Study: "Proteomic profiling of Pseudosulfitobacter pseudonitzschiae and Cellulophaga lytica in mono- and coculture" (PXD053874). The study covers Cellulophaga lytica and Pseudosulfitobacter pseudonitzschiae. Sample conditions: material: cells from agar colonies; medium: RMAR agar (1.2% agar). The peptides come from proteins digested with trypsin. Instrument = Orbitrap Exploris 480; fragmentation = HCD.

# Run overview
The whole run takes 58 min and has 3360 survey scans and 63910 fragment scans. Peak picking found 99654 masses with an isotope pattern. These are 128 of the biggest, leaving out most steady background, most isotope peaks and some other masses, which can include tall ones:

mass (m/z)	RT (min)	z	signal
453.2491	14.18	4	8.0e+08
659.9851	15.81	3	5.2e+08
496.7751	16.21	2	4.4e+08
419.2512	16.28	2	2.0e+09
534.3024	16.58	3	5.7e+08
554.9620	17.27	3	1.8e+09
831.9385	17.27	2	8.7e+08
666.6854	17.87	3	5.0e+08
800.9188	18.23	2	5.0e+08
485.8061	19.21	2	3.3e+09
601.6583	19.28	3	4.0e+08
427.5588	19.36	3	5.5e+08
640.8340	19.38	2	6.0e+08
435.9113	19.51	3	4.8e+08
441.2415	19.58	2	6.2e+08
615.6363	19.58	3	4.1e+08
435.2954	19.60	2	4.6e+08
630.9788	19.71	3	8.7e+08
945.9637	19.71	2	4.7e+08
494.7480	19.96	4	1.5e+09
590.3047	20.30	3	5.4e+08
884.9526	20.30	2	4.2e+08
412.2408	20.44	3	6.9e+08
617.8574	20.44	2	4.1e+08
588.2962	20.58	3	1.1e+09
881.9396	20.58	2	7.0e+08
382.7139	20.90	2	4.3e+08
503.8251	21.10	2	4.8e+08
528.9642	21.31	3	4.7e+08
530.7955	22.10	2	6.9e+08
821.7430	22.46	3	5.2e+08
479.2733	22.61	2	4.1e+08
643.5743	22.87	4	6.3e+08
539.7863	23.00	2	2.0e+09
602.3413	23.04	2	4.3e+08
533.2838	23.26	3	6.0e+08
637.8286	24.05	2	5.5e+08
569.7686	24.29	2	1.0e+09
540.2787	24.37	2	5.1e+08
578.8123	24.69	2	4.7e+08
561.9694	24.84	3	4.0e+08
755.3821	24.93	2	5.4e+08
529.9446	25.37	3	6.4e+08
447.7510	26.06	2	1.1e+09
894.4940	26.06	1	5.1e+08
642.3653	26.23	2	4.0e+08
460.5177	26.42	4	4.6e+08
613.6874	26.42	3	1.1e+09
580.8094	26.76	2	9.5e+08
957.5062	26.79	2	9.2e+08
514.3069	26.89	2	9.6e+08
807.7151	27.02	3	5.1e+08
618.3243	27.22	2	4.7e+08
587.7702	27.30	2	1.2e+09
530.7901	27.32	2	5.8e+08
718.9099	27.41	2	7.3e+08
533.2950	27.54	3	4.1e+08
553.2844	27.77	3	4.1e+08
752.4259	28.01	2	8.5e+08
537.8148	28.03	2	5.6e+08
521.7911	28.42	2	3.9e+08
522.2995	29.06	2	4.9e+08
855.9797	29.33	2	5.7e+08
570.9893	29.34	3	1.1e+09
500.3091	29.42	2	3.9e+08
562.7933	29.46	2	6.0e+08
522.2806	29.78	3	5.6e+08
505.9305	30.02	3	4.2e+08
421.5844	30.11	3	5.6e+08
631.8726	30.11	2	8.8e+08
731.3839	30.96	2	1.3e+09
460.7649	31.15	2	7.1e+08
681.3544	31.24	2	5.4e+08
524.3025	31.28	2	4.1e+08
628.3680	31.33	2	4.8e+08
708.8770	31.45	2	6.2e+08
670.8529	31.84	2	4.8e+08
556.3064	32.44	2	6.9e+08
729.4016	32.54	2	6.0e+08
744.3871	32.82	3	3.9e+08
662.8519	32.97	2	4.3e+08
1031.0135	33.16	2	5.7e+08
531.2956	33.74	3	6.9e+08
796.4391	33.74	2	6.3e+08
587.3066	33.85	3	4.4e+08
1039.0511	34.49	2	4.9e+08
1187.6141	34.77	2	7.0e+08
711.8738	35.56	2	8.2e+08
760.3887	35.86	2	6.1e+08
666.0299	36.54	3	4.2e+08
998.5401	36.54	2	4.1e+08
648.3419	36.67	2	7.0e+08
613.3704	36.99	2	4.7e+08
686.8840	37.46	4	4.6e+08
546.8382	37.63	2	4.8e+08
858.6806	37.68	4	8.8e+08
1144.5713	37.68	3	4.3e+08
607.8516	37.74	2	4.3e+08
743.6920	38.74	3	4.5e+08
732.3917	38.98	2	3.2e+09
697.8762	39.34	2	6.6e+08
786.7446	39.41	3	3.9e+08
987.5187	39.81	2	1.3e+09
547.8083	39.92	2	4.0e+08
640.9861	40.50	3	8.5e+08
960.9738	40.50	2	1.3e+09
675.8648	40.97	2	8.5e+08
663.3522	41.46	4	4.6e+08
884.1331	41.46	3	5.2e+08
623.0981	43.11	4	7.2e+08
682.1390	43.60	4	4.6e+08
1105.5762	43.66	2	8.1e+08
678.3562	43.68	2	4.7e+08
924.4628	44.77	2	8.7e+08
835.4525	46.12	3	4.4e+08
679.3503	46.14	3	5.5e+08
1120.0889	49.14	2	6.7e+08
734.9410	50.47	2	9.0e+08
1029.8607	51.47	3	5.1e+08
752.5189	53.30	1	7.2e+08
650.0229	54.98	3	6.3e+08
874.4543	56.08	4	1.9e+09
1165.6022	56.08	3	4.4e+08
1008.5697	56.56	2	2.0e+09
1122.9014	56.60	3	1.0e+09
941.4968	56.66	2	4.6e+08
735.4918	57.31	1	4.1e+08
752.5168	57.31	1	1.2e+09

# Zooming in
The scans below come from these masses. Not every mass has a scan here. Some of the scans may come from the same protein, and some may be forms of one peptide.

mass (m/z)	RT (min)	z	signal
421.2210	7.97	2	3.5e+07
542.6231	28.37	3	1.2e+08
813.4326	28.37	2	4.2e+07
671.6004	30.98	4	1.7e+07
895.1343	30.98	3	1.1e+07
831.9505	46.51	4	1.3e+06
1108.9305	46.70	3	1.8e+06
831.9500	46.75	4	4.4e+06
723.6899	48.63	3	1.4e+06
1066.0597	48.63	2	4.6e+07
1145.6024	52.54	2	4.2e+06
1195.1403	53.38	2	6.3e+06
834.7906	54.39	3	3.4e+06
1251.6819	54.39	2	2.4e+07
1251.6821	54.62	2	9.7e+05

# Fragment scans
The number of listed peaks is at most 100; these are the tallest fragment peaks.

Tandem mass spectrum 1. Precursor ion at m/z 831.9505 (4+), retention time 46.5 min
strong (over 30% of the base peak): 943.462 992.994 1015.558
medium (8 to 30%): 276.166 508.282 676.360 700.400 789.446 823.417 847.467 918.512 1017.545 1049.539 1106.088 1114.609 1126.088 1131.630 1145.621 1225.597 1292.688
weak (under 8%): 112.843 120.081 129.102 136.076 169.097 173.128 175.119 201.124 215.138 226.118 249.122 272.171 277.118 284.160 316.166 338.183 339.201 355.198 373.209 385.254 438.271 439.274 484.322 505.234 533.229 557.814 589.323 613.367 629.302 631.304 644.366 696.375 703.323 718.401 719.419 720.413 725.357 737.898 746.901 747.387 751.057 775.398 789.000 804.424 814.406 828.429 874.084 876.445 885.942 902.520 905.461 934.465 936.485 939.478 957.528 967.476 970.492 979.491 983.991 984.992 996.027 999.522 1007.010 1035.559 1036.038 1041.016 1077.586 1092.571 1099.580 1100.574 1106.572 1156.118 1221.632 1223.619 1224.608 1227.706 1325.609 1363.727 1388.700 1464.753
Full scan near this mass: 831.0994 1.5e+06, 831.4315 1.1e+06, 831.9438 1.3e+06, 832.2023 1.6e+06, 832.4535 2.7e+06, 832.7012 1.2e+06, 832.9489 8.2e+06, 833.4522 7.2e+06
Peaks accounted for: 175.119 (y1 +R), 272.171 (y2 +P), 385.254 (y3 +L), 484.322 (y4 +V), 613.367 (y5 +E), 700.400 (y6 +S), 847.467 (y7 +F), 918.512 (y8 +A), 1015.558 (y9 +P), 508.282 (y9^2), 1114.609 (y10 +V), 557.814 (y10^2), 1227.706 (y11 +L), 1145.621 (y21^2), 823.417 (b7), 1035.559 (b9 +IV), 1221.632 (b11 +GE), 696.375 (b13^2 +GL), 746.901 (b14^2 +T), 828.429 (b15^2 +Y), 885.942 (b16^2 +D), 943.462 (b17^2 +D), 629.302 (b17^3), 992.994 (b18^2 +V), 1049.539 (b19^2 +L), 1106.088 (b20^2 +L), 1363.727 (y25-H2O^2), 737.898 (b14-H2O^2), 934.465 (b17-H2O^2), 983.991 (b18-H2O^2), 1041.016 (b19-NH3^2), 169.097 (int(PA)), 215.138 (int(LT)), 316.166 (int(PAF)), 631.304 (int(PAFSEV)), 120.081 (imm. F), 136.076 (imm. Y)
Peptide call: MQAHLNKIVGEGLTYDDVLLVPAFSEVLPR, confident
Source protein: Inosine-5'-monophosphate dehydrogenase (guaB, F0RFY9)

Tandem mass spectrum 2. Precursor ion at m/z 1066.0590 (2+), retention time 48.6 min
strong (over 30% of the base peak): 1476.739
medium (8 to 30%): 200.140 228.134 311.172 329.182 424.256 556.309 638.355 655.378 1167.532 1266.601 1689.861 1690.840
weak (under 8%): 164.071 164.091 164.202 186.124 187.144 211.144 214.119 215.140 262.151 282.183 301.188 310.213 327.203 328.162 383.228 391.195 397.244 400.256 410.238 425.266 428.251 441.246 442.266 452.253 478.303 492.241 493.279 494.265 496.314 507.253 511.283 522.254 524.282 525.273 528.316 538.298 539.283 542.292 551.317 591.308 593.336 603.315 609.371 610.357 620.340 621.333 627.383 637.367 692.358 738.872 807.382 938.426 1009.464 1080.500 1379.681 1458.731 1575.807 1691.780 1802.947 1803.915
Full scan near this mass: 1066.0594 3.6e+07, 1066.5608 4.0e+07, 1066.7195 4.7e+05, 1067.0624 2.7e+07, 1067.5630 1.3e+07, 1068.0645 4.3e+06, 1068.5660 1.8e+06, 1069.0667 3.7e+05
Peaks accounted for: 262.151 (y2 +SR), 391.195 (y3 +E), 492.241 (y4 +T), 591.308 (y5 +V), 692.358 (y6 +T), 807.382 (y7 +D), 938.426 (y8 +M), 1009.464 (y9 +A), 1080.500 (y10 +A), 1167.532 (y11 +S), 1266.601 (y12 +V), 1379.681 (y13 +I), 1476.739 (y14 +P), 738.872 (y14^2), 1575.807 (y15 +V), 1689.861 (y16 +N), 1802.947 (y17 +I), 228.134 (b2 +NI), 329.182 (b3 +T), 442.266 (b4 +I), 556.309 (b5 +N), 655.378 (b6 +V), 1458.731 (y14-H2O), 311.172 (b3-H2O), 424.256 (b4-H2O), 538.298 (b5-H2O), 539.283 (b5-NH3), 637.367 (b6-H2O), 638.355 (b6-NH3), 200.140 (a2), 301.188 (a3), 528.316 (a5), 627.383 (a6), 186.124 (int(NV-CO)), 187.144 (int(IT-CO)), 211.144 (int(PI)), 214.119 (int(NV)), 215.140 (int(IT)), 310.213 (int(VPI)), 327.203 (int(INV)), 397.244 (int(PIVS)), 428.251 (int(TINV))
Peptide call: NITINVPIVSAAMDTVTESR, confident
Source protein: Inosine-5'-monophosphate dehydrogenase (guaB, F0RFY9)

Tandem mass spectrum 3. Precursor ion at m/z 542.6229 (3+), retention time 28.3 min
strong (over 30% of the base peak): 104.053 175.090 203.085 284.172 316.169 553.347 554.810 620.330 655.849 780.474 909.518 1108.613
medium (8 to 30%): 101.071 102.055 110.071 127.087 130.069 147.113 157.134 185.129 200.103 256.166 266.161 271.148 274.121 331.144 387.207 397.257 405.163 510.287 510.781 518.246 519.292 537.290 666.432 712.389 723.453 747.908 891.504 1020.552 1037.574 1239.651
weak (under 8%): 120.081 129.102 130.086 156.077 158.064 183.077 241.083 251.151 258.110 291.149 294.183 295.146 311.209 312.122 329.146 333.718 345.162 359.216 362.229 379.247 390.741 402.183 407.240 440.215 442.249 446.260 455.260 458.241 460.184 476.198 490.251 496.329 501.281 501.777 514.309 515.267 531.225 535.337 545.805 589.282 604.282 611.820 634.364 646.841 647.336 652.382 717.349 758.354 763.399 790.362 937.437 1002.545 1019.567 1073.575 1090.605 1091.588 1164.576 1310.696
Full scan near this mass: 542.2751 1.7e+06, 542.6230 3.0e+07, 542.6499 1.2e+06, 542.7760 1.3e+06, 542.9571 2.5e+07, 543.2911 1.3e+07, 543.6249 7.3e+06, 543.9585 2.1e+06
Peaks accounted for: 147.113 (y1 +K), 284.172 (y2 +H), 397.257 (y3 +L), 496.329 (y4 +V), 553.347 (y5 +G), 666.432 (y6 +I), 333.718 (y6^2), 723.453 (y7 +G), 362.229 (y7^2), 780.474 (y8 +G), 390.741 (y8^2), 909.518 (y9 +E), 455.260 (y9^2), 1037.574 (y10 +Q), 519.292 (y10^2), 1108.613 (y11 +A), 554.810 (y11^2), 1239.651 (y12 +M), 620.330 (y12^2), 1310.696 (y13 +A), 655.849 (y13^2), 712.389 (y14^2 +I), 747.908 (y15^2 +A), 203.085 (b2 +MA), 316.169 (b3 +I), 387.207 (b4 +A), 518.246 (b5 +M), 589.282 (b6 +A), 717.349 (b7 +Q), 129.102 (y1-H2O), 130.086 (y1-NH3), 266.161 (y2-H2O), 379.247 (y3-H2O), 891.504 (y9-H2O), 446.260 (y9-H2O^2), 1019.567 (y10-H2O), 1020.552 (y10-NH3), 510.287 (y10-H2O^2), 510.781 (y10-NH3^2), 1090.605 (y11-H2O), 1091.588 (y11-NH3), 545.805 (y11-H2O^2), 611.820 (y12-NH3^2), 646.841 (y13-H2O^2), 647.336 (y13-NH3^2), 175.090 (a2), 490.251 (a5), 157.134 (int(AI-CO)), 185.129 (int(AI)), 200.103 (int(AQ)), 251.151 (int(LH)), 256.166 (int(AIA)), 258.110 (int(QE)), 274.121 (int(AMA)), 329.146 (int(AQE)), 331.144 (int(MAQ)), 402.183 (int(AMAQ)), 407.240 (int(GVLH)), 460.184 (int(MAQE)), 101.071 (imm. Q), 102.055 (imm. E), 104.053 (imm. M), 110.071 (imm. H)
Peptide call: MAIAMAQEGGIGVLHK, confident
Source protein: Inosine-5'-monophosphate dehydrogenase (guaB, F0RFY9)

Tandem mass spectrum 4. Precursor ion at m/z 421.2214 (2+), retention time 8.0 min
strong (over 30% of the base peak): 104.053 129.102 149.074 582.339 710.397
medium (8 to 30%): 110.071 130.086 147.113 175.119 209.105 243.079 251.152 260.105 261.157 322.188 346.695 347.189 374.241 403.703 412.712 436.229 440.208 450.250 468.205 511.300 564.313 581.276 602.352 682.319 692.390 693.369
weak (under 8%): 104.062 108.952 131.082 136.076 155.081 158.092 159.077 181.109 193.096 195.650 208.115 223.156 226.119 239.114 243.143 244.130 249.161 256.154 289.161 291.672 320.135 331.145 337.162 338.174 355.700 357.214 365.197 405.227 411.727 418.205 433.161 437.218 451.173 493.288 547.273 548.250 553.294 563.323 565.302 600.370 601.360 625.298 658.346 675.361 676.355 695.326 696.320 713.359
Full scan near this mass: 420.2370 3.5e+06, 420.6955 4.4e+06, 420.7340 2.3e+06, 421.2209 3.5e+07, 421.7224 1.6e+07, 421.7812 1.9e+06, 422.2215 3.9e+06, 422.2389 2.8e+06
Peaks accounted for: 147.113 (y1 +K), 261.157 (y2 +N), 374.241 (y3 +L), 511.300 (y4 +H), 256.154 (y4^2), 582.339 (y5 +A), 291.672 (y5^2), 710.397 (y6 +Q), 355.700 (y6^2), 260.105 (b2 +MQ), 331.145 (b3 +A), 468.205 (b4 +H), 695.326 (b6 +LN), 129.102 (y1-H2O), 130.086 (y1-NH3), 244.130 (y2-NH3), 357.214 (y3-NH3), 493.288 (y4-H2O), 693.369 (y6-NH3), 347.189 (y6-NH3^2), 243.079 (b2-NH3), 451.173 (b4-NH3), 440.208 (a4), 412.712 (p-NH3^2), 181.109 (int(AH-CO)), 209.105 (int(AH)), 223.156 (int(HL-CO)), 251.152 (int(HL)), 322.188 (int(AHL)), 337.162 (int(QAH)), 365.197 (int(HLN)), 436.229 (int(AHLN)), 450.250 (int(QAHL)), 104.053 (imm. M), 110.071 (imm. H)
Peptide call: MQAHLNK, confident
Source protein: Inosine-5'-monophosphate dehydrogenase (guaB, F0RFY9)

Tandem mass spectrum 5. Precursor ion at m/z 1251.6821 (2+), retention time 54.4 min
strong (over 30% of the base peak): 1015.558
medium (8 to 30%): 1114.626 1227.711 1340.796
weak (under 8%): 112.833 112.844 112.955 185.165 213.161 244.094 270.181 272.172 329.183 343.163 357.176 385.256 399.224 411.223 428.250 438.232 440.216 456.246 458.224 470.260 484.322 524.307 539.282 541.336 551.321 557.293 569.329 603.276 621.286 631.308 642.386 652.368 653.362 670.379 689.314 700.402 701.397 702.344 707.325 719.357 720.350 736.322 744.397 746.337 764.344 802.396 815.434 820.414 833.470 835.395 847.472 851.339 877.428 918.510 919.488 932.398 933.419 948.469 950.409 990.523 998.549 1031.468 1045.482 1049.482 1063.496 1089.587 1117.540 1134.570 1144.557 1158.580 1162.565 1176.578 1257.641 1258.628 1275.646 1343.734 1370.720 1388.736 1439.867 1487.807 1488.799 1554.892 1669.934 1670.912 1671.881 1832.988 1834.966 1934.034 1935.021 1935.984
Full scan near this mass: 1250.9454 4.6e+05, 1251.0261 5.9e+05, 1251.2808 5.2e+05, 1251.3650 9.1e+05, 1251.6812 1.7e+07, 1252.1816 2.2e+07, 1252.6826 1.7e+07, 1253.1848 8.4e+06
Against scan 1, this peptide measures about 822.42 Da lighter. Shared peaks include scan 1's y3, y4, y6, y7, y8, y9, y10 and y11.
Peaks accounted for: 272.172 (y2 +PR), 385.256 (y3 +L), 484.322 (y4 +V), 700.402 (y6 +SE), 847.472 (y7 +F), 918.510 (y8 +A), 1015.558 (y9 +P), 1114.626 (y10 +V), 1227.711 (y11 +L), 1340.796 (y12 +L), 1439.867 (y13 +V), 1554.892 (y14 +D), 1669.934 (y15 +D), 1832.988 (y16 +Y), 1934.034 (y17 +T), 213.161 (b2 +IV), 270.181 (b3 +G), 399.224 (b4 +E), 456.246 (b5 +G), 569.329 (b6 +L), 670.379 (b7 +T), 948.469 (b9 +YD), 1063.496 (b10 +D), 1162.565 (b11 +V), 1275.646 (b12 +L), 1388.736 (b13 +L), 1487.807 (b14 +V), 438.232 (b5-H2O), 551.321 (b6-H2O), 652.368 (b7-H2O), 815.434 (b8-H2O), 1045.482 (b10-H2O), 1144.557 (b11-H2O), 1257.641 (b12-H2O), 1370.720 (b13-H2O), 185.165 (a2), 428.250 (a5), 541.336 (a6), 642.386 (a7), 1134.570 (a11), 244.094 (int(GEG)), 343.163 (int(VGEG)), 357.176 (int(GEGL)), 631.308 (int(PAFSEV)), 1488.799 (b14+i)
Peptide call: IVGEGLTYDDVLLVPAFSEVLPR, confident
Source protein: Inosine-5'-monophosphate dehydrogenase (guaB, F0RFY9)

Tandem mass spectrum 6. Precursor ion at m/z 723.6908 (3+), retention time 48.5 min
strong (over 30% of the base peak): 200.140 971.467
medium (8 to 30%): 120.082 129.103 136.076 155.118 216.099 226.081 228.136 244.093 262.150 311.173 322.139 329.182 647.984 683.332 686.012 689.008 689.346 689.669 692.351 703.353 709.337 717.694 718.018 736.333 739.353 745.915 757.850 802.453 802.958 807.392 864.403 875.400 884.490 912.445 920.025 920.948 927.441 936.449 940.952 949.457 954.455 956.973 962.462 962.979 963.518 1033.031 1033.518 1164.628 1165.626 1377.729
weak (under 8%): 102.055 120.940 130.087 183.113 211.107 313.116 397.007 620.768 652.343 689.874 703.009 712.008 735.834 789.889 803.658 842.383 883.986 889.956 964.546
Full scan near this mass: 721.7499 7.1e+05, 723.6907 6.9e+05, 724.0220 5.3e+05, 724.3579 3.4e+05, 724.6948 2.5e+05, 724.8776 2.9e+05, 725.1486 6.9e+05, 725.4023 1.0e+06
Peaks accounted for: 262.150 (y2 +SR), 692.351 (y6), 757.850 (y14^2), 807.392 (y15^2 +V), 864.403 (y16^2 +N), 920.948 (y17^2 +I), 971.467 (y18^2 +T), 647.984 (y18^3), 228.136 (b2 +NI), 329.182 (b3 +T), 912.445 (y17-NH3^2), 962.462 (y18-H2O^2), 211.107 (b2-NH3), 311.173 (b3-H2O), 200.140 (a2), 717.694 (p-H2O^3), 718.018 (p-NH3^3), 102.055 (imm. E)
Peptide call: NITINVPIVSAAMDTVTESR with a calcium ion in place of two protons (+37.947 Da); the site is not settled, tentative
Source protein: Inosine-5'-monophosphate dehydrogenase (guaB, F0RFY9), if the peptide is right

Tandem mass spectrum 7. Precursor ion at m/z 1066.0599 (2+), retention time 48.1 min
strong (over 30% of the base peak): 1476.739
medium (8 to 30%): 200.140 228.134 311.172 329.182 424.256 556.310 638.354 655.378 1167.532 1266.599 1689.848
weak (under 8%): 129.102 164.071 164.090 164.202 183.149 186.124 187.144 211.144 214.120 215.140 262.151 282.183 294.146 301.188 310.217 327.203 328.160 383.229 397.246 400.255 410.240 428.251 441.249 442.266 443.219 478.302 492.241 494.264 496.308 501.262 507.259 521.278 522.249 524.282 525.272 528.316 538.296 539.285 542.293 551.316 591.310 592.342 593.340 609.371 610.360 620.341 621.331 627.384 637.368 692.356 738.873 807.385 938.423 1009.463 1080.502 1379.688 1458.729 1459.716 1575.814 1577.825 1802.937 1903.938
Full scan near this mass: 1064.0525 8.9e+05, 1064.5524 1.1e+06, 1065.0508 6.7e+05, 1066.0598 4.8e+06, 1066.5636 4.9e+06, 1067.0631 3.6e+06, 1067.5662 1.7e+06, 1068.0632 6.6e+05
The same precursor as scan 2. The peaks in common include scan 2's y11, y12, y13, y14, y14^2, y15, y16 and y17.
Peaks accounted for: 262.151 (y2 +SR), 492.241 (y4 +TE), 591.310 (y5 +V), 692.356 (y6 +T), 807.385 (y7 +D), 938.423 (y8 +M), 1009.463 (y9 +A), 1080.502 (y10 +A), 1167.532 (y11 +S), 1266.599 (y12 +V), 1379.688 (y13 +I), 1476.739 (y14 +P), 738.873 (y14^2), 1575.814 (y15 +V), 1689.848 (y16 +N), 1802.937 (y17 +I), 228.134 (b2 +NI), 329.182 (b3 +T), 442.266 (b4 +I), 556.310 (b5 +N), 655.378 (b6 +V), 1458.729 (y14-H2O), 1459.716 (y14-NH3), 311.172 (b3-H2O), 424.256 (b4-H2O), 538.296 (b5-H2O), 539.285 (b5-NH3), 637.368 (b6-H2O), 638.354 (b6-NH3), 200.140 (a2), 301.188 (a3), 528.316 (a5), 627.384 (a6), 183.149 (int(PI-CO)), 186.124 (int(NV-CO)), 187.144 (int(IT-CO)), 211.144 (int(PI)), 214.120 (int(NV)), 215.140 (int(IT)), 327.203 (int(INV)), 397.246 (int(PIVS)), 428.251 (int(TINV))
Peptide call: NITINVPIVSAAMDTVTESR, confident
Source protein: Inosine-5'-monophosphate dehydrogenase (guaB, F0RFY9)

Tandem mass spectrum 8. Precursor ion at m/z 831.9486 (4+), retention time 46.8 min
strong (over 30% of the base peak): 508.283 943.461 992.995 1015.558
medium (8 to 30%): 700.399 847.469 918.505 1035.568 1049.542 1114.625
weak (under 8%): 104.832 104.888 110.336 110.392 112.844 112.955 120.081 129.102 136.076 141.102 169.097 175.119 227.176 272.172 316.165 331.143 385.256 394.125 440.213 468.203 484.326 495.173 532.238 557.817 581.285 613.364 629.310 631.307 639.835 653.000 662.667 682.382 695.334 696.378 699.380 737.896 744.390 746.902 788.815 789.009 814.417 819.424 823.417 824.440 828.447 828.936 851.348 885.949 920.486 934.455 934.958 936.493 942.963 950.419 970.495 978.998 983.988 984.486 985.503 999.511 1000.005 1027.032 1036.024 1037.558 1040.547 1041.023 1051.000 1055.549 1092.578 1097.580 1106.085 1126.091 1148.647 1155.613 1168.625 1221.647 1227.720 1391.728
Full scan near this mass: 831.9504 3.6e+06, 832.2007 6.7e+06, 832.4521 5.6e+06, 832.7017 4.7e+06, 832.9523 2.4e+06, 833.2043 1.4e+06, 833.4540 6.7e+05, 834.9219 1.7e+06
The same precursor as scan 1 and at about the same time. The peaks in common include scan 1's y6, y7, y8, y9, y9^2, y10, y10^2 and y11.
Peaks accounted for: 175.119 (y1 +R), 272.172 (y2 +P), 385.256 (y3 +L), 484.326 (y4 +V), 613.364 (y5 +E), 700.399 (y6 +S), 847.469 (y7 +F), 918.505 (y8 +A), 1015.558 (y9 +P), 508.283 (y9^2), 1114.625 (y10 +V), 557.817 (y10^2), 1227.720 (y11 +L), 331.143 (b3 +MQA), 468.203 (b4 +H), 581.285 (b5 +L), 695.334 (b6 +N), 823.417 (b7 +K), 1035.568 (b9 +IV), 1221.647 (b11 +GE), 639.835 (b12^2 +G), 696.378 (b13^2 +L), 746.902 (b14^2 +T), 885.949 (b16^2 +YD), 943.461 (b17^2 +D), 629.310 (b17^3), 992.995 (b18^2 +V), 1049.542 (b19^2 +L), 1106.085 (b20^2 +L), 1155.613 (b21^2 +V), 682.382 (y6-H2O), 737.896 (b14-H2O^2), 819.424 (b15-H2O^2), 934.455 (b17-H2O^2), 934.958 (b17-NH3^2), 983.988 (b18-H2O^2), 984.486 (b18-NH3^2), 1041.023 (b19-NH3^2), 141.102 (int(PA-CO)), 169.097 (int(PA)), 227.176 (int(LL)), 316.165 (int(PAF)), 394.125 (int(YDD)), 495.173 (int(TYDD)), 532.238 (int(PAFSE)), 631.307 (int(PAFSEV)), 120.081 (imm. F), 136.076 (imm. Y)
Peptide call: MQAHLNKIVGEGLTYDDVLLVPAFSEVLPR, confident
Source protein: Inosine-5'-monophosphate dehydrogenase (guaB, F0RFY9)

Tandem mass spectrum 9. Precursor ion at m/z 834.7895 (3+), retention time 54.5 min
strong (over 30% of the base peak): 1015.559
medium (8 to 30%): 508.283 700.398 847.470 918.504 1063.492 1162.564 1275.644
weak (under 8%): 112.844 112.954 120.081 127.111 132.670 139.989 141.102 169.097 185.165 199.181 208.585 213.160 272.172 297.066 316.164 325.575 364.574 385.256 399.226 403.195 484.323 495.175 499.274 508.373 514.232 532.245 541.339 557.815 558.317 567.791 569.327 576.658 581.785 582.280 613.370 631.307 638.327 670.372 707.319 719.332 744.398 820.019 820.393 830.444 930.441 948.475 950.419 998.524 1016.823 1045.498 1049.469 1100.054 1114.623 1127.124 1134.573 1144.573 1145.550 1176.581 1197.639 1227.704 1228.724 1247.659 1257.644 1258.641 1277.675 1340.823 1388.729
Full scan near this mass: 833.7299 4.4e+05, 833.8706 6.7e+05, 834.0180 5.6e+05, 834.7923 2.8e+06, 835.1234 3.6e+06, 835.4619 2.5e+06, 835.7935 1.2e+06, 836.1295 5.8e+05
The same neutral mass as scan 5, in a different charge state and at about the same time. The peaks in common include scan 5's y3, y4, y6, y7, y8, y9, y10 and y11.
Peaks accounted for: 272.172 (y2 +PR), 385.256 (y3 +L), 484.323 (y4 +V), 613.370 (y5 +E), 700.398 (y6 +S), 847.470 (y7 +F), 918.504 (y8 +A), 1015.559 (y9 +P), 508.283 (y9^2), 1114.623 (y10 +V), 557.815 (y10^2), 1227.704 (y11 +L), 213.160 (b2 +IV), 399.226 (b4 +GE), 569.327 (b6 +GL), 670.372 (b7 +T), 948.475 (b9 +YD), 1063.492 (b10 +D), 1162.564 (b11 +V), 1275.644 (b12 +L), 1388.729 (b13 +L), 830.444 (y7-NH3), 998.524 (y9-NH3), 499.274 (y9-H2O^2), 1045.498 (b10-H2O), 1257.644 (b12-H2O), 185.165 (a2), 1134.573 (a11), 1247.659 (a12), 141.102 (int(PA-CO)), 169.097 (int(PA)), 316.164 (int(PAF)), 403.195 (int(PAFS)), 495.175 (int(TYDD)), 631.307 (int(PAFSEV)), 120.081 (imm. F), 1258.641 (b12-H2O+i)
Peptide call: IVGEGLTYDDVLLVPAFSEVLPR, confident
Source protein: Inosine-5'-monophosphate dehydrogenase (guaB, F0RFY9)

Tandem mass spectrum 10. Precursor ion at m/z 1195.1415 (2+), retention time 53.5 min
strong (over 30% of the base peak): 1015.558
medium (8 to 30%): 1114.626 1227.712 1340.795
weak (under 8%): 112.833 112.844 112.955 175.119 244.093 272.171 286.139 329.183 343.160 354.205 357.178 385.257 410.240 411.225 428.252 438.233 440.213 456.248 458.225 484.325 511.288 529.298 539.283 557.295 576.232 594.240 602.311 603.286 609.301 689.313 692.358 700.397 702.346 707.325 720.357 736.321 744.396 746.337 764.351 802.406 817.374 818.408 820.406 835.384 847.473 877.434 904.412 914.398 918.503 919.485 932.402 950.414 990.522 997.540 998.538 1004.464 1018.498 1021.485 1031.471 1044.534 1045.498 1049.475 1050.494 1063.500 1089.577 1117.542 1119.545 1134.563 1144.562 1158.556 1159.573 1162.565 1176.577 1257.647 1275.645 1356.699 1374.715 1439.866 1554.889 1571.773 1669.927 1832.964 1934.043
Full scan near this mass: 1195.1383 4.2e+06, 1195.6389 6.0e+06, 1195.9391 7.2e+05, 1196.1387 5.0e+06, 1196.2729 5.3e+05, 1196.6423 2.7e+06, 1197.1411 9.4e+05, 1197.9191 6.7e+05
Compared with scan 9, the neutral mass is about 113.08 Da lighter. Recurring here: that scan's y3, y4, y6, y7, y8, y9, y10 and y11. Shifted by that mass: that scan's b6 to 456.248 (b5 here), b7 to 557.295 (b6 here), b9 to 835.384 (b8 here), b10 to 950.414 (b9 here), b11 to 1049.475 (b10 here).
Peaks accounted for: 175.119 (y1 +R), 272.171 (y2 +P), 385.257 (y3 +L), 484.325 (y4 +V), 700.397 (y6 +SE), 847.473 (y7 +F), 918.503 (y8 +A), 1015.558 (y9 +P), 1114.626 (y10 +V), 1227.712 (y11 +L), 1340.795 (y12 +L), 1439.866 (y13 +V), 1554.889 (y14 +D), 1669.927 (y15 +D), 1832.964 (y16 +Y), 1934.043 (y17 +T), 286.139 (b3 +VGE), 343.160 (b4 +G), 456.248 (b5 +L), 557.295 (b6 +T), 720.357 (b7 +Y), 835.384 (b8 +D), 950.414 (b9 +D), 1049.475 (b10 +V), 1162.565 (b11 +L), 1275.645 (b12 +L), 1374.715 (b13 +V), 997.540 (y9-H2O), 998.538 (y9-NH3), 438.233 (b5-H2O), 539.283 (b6-H2O), 702.346 (b7-H2O), 817.374 (b8-H2O), 932.402 (b9-H2O), 1031.471 (b10-H2O), 1144.562 (b11-H2O), 1257.647 (b12-H2O), 1356.699 (b13-H2O), 428.252 (a5), 529.298 (a6), 692.358 (a7), 1021.485 (a10), 1134.563 (a11), 244.093 (int(GEG)), 357.178 (int(GEGL))
Peptide call: VGEGLTYDDVLLVPAFSEVLPR, confident
Source protein: Inosine-5'-monophosphate dehydrogenase (guaB, F0RFY9)

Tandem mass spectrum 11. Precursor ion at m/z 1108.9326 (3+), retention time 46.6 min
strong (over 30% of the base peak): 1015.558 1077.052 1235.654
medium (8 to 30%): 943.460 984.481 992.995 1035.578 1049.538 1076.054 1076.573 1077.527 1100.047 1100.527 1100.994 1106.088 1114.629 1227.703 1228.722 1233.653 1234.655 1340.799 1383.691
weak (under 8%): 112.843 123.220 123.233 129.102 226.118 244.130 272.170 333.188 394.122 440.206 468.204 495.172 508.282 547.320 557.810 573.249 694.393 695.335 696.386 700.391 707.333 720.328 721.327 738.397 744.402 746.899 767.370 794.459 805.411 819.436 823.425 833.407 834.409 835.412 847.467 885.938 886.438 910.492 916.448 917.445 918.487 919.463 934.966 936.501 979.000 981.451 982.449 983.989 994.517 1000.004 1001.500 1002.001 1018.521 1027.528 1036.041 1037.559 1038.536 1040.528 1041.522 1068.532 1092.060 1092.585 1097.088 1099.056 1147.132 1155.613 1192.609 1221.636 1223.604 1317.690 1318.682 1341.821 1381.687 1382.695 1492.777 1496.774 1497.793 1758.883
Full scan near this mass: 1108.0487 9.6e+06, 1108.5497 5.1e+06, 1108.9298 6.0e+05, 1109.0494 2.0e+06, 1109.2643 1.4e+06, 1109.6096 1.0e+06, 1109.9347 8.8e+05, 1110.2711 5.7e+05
Same neutral mass as scan 1, in a different charge state and at about the same time. Shared peaks include that scan's y2, y6, y7, y9, y9^2, y10, y10^2 and y11.
Peaks accounted for: 272.170 (y2 +PR), 700.391 (y6), 847.467 (y7 +F), 918.487 (y8 +A), 1015.558 (y9 +P), 508.282 (y9^2), 1114.629 (y10 +V), 557.810 (y10^2), 1227.703 (y11 +L), 1340.799 (y12 +L), 1497.793 (y27^2), 468.204 (b4), 695.335 (b6 +LN), 823.425 (b7 +K), 936.501 (b8 +I), 1035.578 (b9 +V), 1092.585 (b10 +G), 1221.636 (b11 +E), 696.386 (b13^2 +GL), 1492.777 (b14 +T), 746.899 (b14^2), 885.938 (b16^2 +YD), 943.460 (b17^2 +D), 992.995 (b18^2 +V), 1049.538 (b19^2 +L), 1106.088 (b20^2 +L), 1155.613 (b21^2 +V), 805.411 (b7-H2O), 738.397 (b14-NH3^2), 819.436 (b15-H2O^2), 983.989 (b18-H2O^2), 984.481 (b18-NH3^2), 1040.528 (b19-H2O^2), 1097.088 (b20-H2O^2), 440.206 (a4), 394.122 (int(YDD)), 495.172 (int(TYDD)), 886.438 (b16^2+i)
Peptide call: MQAHLNKIVGEGLTYDDVLLVPAFSEVLPR, confident
Source protein: Inosine-5'-monophosphate dehydrogenase (guaB, F0RFY9)

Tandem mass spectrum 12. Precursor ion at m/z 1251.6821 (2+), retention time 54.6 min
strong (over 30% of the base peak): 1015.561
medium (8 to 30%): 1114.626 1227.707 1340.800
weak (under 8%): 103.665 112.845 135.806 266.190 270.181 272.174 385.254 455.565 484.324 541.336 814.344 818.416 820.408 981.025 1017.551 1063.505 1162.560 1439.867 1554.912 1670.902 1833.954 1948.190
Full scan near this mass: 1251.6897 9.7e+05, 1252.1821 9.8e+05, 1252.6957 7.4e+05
Same precursor as scan 5 and at about the same time. Recurring here: scan 5's y3, y4, y9, y10, y11, y12, y13 and y14.
Peaks accounted for: 272.174 (y2 +PR), 385.254 (y3 +L), 484.324 (y4 +V), 1015.561 (y9), 1114.626 (y10 +V), 1227.707 (y11 +L), 1340.800 (y12 +L), 1439.867 (y13 +V), 1554.912 (y14 +D), 270.181 (b3 +IVG), 1063.505 (b10), 1162.560 (b11 +V)
Peptide call: IVGEGLTYDDVLLVPAFSEVLPR, fairly confident
Source protein: Inosine-5'-monophosphate dehydrogenase (guaB, F0RFY9)

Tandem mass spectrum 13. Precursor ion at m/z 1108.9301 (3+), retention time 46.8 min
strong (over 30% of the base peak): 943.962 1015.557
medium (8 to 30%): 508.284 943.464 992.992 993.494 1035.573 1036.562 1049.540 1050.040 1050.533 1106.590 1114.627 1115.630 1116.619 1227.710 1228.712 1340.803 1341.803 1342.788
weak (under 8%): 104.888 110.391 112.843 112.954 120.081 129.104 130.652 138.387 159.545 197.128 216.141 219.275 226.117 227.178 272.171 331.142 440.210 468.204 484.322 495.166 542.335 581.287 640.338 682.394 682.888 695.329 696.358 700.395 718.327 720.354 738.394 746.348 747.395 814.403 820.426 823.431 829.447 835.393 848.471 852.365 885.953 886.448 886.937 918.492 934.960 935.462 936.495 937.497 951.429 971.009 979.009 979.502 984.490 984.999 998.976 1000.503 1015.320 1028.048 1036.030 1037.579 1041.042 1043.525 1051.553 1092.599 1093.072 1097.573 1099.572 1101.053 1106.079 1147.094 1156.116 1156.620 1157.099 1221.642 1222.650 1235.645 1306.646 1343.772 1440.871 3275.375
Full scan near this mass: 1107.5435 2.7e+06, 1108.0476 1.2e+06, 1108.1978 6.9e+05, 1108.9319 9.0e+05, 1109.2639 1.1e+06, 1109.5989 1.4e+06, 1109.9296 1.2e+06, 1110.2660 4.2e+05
The same neutral mass as scan 8, at another charge and at about the same time. Recurring here: that scan's y2, y4, y6, y8, y9, y9^2, y10 and y11.
Peaks accounted for: 272.171 (y2 +PR), 484.322 (y4 +VL), 700.395 (y6 +SE), 918.492 (y8 +AF), 1015.557 (y9 +P), 508.284 (y9^2), 1114.627 (y10 +V), 1227.710 (y11 +L), 1340.803 (y12 +L), 331.142 (b3 +MQA), 468.204 (b4 +H), 581.287 (b5 +L), 695.329 (b6 +N), 823.431 (b7 +K), 936.495 (b8 +I), 1035.573 (b9 +V), 1092.599 (b10 +G), 1221.642 (b11 +E), 885.953 (b16^2), 943.464 (b17^2 +D), 992.992 (b18^2 +V), 1049.540 (b19^2 +L), 1106.079 (b20^2 +L), 682.394 (y6-H2O), 829.447 (y7-H2O), 738.394 (b14-NH3^2), 934.960 (b17-NH3^2), 984.490 (b18-NH3^2), 1041.042 (b19-NH3^2), 1097.573 (b20-NH3^2), 1147.094 (b21-NH3^2), 440.210 (a4), 197.128 (int(VP)), 227.178 (int(LL)), 120.081 (imm. F), 886.448 (b16^2+i), 935.462 (b17-NH3^2+i), 937.497 (b8+i), 943.962 (b17^2+i), 984.999 (b18-NH3^2+i), 1050.040 (b19^2+i), 1050.533 (b19^2+2i), 1106.590 (b20^2+i), 1115.630 (y10+i), 1222.650 (b11+i), 1228.712 (y11+i), 1341.803 (y12+i)
Peptide call: MQAHLNKIVGEGLTYDDVLLVPAFSEVLPR, confident
Source protein: Inosine-5'-monophosphate dehydrogenase (guaB, F0RFY9)

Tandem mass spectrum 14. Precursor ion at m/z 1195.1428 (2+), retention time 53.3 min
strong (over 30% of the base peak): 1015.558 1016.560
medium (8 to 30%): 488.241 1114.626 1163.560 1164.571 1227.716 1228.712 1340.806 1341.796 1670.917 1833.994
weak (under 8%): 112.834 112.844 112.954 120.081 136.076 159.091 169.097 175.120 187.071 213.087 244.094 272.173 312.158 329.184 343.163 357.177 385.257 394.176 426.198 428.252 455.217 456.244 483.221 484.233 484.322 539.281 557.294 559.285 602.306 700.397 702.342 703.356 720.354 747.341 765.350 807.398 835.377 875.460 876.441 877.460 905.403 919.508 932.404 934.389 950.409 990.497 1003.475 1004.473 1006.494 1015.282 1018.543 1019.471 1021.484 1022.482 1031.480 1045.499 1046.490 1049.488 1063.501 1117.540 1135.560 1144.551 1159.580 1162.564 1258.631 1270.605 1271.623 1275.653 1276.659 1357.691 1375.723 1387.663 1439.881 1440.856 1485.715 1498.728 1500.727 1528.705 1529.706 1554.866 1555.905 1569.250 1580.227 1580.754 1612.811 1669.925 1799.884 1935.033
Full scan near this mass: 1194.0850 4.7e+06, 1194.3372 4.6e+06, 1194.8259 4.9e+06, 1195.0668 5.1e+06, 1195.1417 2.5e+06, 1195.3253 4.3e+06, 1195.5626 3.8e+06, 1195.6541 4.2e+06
The same precursor as scan 10 and at about the same time. Recurring here: that scan's y6, y9, y10, y11, y12, y13, y14 and y15.
Peaks accounted for: 175.120 (y1 +R), 272.173 (y2 +P), 385.257 (y3 +L), 484.322 (y4 +V), 700.397 (y6 +SE), 1015.558 (y9 +PAF), 1114.626 (y10 +V), 1227.716 (y11 +L), 1340.806 (y12 +L), 1439.881 (y13 +V), 1554.866 (y14 +D), 1669.925 (y15 +D), 343.163 (b4), 456.244 (b5 +L), 557.294 (b6 +T), 720.354 (b7 +Y), 835.377 (b8 +D), 950.409 (b9 +D), 1049.488 (b10 +V), 1162.564 (b11 +L), 1275.653 (b12 +L), 539.281 (b6-H2O), 702.342 (b7-H2O), 932.404 (b9-H2O), 1031.480 (b10-H2O), 1144.551 (b11-H2O), 428.252 (a5), 1021.484 (a10), 244.094 (int(GEG)), 357.177 (int(GEGL)), 120.081 (imm. F), 136.076 (imm. Y), 1016.560 (y9+i), 1022.482 (a10+i), 1228.712 (y11+i)
Peptide call: VGEGLTYDDVLLVPAFSEVLPR, confident
Source protein: Inosine-5'-monophosphate dehydrogenase (guaB, F0RFY9)

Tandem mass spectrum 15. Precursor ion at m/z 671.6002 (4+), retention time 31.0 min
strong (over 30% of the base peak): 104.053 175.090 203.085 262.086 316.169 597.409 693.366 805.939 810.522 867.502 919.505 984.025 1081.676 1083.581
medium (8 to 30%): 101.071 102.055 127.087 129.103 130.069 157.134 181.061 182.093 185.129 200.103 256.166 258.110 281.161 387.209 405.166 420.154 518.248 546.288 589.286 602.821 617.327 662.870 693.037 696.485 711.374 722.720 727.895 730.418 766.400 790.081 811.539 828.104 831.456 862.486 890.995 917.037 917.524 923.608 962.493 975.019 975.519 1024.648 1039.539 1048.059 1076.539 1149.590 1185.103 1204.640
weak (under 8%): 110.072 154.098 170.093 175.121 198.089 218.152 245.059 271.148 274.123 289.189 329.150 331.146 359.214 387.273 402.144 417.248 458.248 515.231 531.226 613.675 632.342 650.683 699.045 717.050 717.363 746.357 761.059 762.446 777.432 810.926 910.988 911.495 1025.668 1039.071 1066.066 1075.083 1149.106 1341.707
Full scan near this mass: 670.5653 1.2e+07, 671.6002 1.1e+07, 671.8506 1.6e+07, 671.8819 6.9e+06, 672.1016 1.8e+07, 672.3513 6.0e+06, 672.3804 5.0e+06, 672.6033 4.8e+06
Against scan 3, this peptide measures about 1057.52 Da heavier. Recurring here: scan 3's b2, b3, b4, b5 and b6. Moved by the same mass, divided by the ion's charge: scan 3's y1 to 1204.640 (y11 here), y2 to 1341.707 (y12 here), y6^2 to 862.486 (y16^2 here), y7^2 to 890.995 (y17^2 here), y8^2 to 919.505 (y18^2 here).
Peaks accounted for: 218.152 (y2 +AK), 289.189 (y3 +A), 417.248 (y4 +Q), 546.288 (y5 +E), 617.327 (y6 +A), 730.418 (y7 +I), 831.456 (y8 +T), 962.493 (y9 +M), 1076.539 (y10 +N), 1204.640 (y11 +K), 602.821 (y11^2), 1341.707 (y12 +H), 727.895 (y13^2 +L), 777.432 (y14^2 +V), 805.939 (y15^2 +G), 862.486 (y16^2 +I), 890.995 (y17^2 +G), 919.505 (y18^2 +G), 984.025 (y19^2 +E), 1048.059 (y20^2 +Q), 699.045 (y20^3), 1083.581 (y21^2 +A), 722.720 (y21^3), 1149.106 (y22^2 +M), 766.400 (y22^3), 790.081 (y23^3 +A), 203.085 (b2 +MA), 316.169 (b3 +I), 387.209 (b4 +A), 518.248 (b5 +M), 589.286 (b6 +A), 129.103 (y1-H2O), 910.988 (y18-NH3^2), 975.019 (y19-H2O^2), 975.519 (y19-NH3^2), 1039.539 (y20-NH3^2), 175.090 (a2), 359.214 (a4), 157.134 (int(AI-CO)), 185.129 (int(AI)), 200.103 (int(AQ)), 256.166 (int(AIA)), 258.110 (int(QE)), 274.123 (int(AMA)), 329.150 (int(AQE)), 331.146 (int(MAQ)), 101.071 (imm. Q), 102.055 (imm. E), 104.053 (imm. M), 110.072 (imm. H), 911.495 (y18-NH3^2+i)
Peptide call: MAIAMAQEGGIGVLHKNMTIAEQAAK, confident
Source protein: Inosine-5'-monophosphate dehydrogenase (guaB, F0RFY9)
Looks chimeric with: NM(+15.99)GTINVPIIVR/2 at m/z 671.88, with 175.121 (y1), 262.086 (b2), 387.273 (y3), 420.154 (b4), 597.409 (y5), 696.485 (y6), 746.357 (b7), 810.522 (y7), 923.608 (y8), 1081.676 (y10)

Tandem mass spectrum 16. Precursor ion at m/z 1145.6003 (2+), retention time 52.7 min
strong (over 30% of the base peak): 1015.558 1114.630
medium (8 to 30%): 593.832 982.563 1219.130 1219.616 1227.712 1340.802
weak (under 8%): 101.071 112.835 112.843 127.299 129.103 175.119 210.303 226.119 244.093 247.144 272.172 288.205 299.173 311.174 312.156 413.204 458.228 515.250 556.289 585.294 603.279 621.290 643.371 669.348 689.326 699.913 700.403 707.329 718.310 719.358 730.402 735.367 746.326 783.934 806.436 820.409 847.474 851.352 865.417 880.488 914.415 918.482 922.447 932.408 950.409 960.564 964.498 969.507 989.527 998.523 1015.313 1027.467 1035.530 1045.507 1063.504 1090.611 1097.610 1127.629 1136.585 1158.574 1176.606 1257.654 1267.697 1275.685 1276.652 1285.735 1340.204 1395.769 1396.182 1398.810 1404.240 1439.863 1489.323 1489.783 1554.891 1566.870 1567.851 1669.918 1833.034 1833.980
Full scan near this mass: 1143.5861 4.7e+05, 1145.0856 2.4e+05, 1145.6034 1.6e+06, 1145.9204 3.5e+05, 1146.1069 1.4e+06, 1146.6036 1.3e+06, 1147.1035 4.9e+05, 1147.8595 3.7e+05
Against scan 10, the neutral mass is about 99.08 Da lighter. Recurring here: that scan's y7, y9, y10, y11, y12, y13, y14 and y15. Shifted by that mass: scan 10's b7 to 621.290 (b6 here), b10 to 950.409 (b9 here), b11 to 1063.504 (b10 here).
Peaks accounted for: 175.119 (y1 +R), 272.172 (y2 +P), 700.403 (y6), 847.474 (y7 +F), 1015.558 (y9 +PA), 1114.630 (y10 +V), 1227.712 (y11 +L), 1340.802 (y12 +L), 1439.863 (y13 +V), 1554.891 (y14 +D), 1669.918 (y15 +D), 244.093 (b3 +GEG), 458.228 (b5 +LT), 621.290 (b6 +Y), 851.352 (b8 +DD), 950.409 (b9 +V), 1063.504 (b10 +L), 998.523 (y9-NH3), 1097.610 (y10-NH3), 603.279 (b6-H2O), 718.310 (b7-H2O), 932.408 (b9-H2O), 1158.574 (b11-H2O)
Peptide call: GEGLTYDDVLLVPAFSEVLPR, confident
Source protein: Inosine-5'-monophosphate dehydrogenase (guaB, F0RFY9)

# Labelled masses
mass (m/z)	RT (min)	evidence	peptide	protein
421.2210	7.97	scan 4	MQAHLNK	guaB
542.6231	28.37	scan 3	MAIAMAQEGGIGVLHK	guaB
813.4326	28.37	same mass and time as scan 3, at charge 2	MAIAMAQEGGIGVLHK	guaB
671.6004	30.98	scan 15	MAIAMAQEGGIGVLHKNMTIAEQAAK	guaB
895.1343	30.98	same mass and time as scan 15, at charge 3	MAIAMAQEGGIGVLHKNMTIAEQAAK	guaB
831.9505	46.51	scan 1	MQAHLNKIVGEGLTYDDVLLVPAFSEVLPR	guaB
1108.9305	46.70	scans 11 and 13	MQAHLNKIVGEGLTYDDVLLVPAFSEVLPR	guaB
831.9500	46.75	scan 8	MQAHLNKIVGEGLTYDDVLLVPAFSEVLPR	guaB
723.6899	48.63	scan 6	NITINVPIVSAAMDTVTESR plus a calcium ion in place of two protons (+37.947 Da), site not determined (only a guess)	guaB, if the peptide is right
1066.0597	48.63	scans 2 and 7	NITINVPIVSAAMDTVTESR	guaB
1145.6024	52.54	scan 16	GEGLTYDDVLLVPAFSEVLPR	guaB
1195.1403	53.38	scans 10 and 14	VGEGLTYDDVLLVPAFSEVLPR	guaB
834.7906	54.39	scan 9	IVGEGLTYDDVLLVPAFSEVLPR	guaB
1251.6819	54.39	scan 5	IVGEGLTYDDVLLVPAFSEVLPR	guaB
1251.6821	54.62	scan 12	IVGEGLTYDDVLLVPAFSEVLPR	guaB

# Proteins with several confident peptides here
- Scans 1, 2, 3, 4, 5, 7, 8, 9, 10, 11, 12, 13, 14, 15 and 16: 8 peptides of Inosine-5'-monophosphate dehydrogenase (guaB, F0RFY9). These scans cover residues 1-30 and 41-86 of its 490 residues. Scan 6 may belong here too.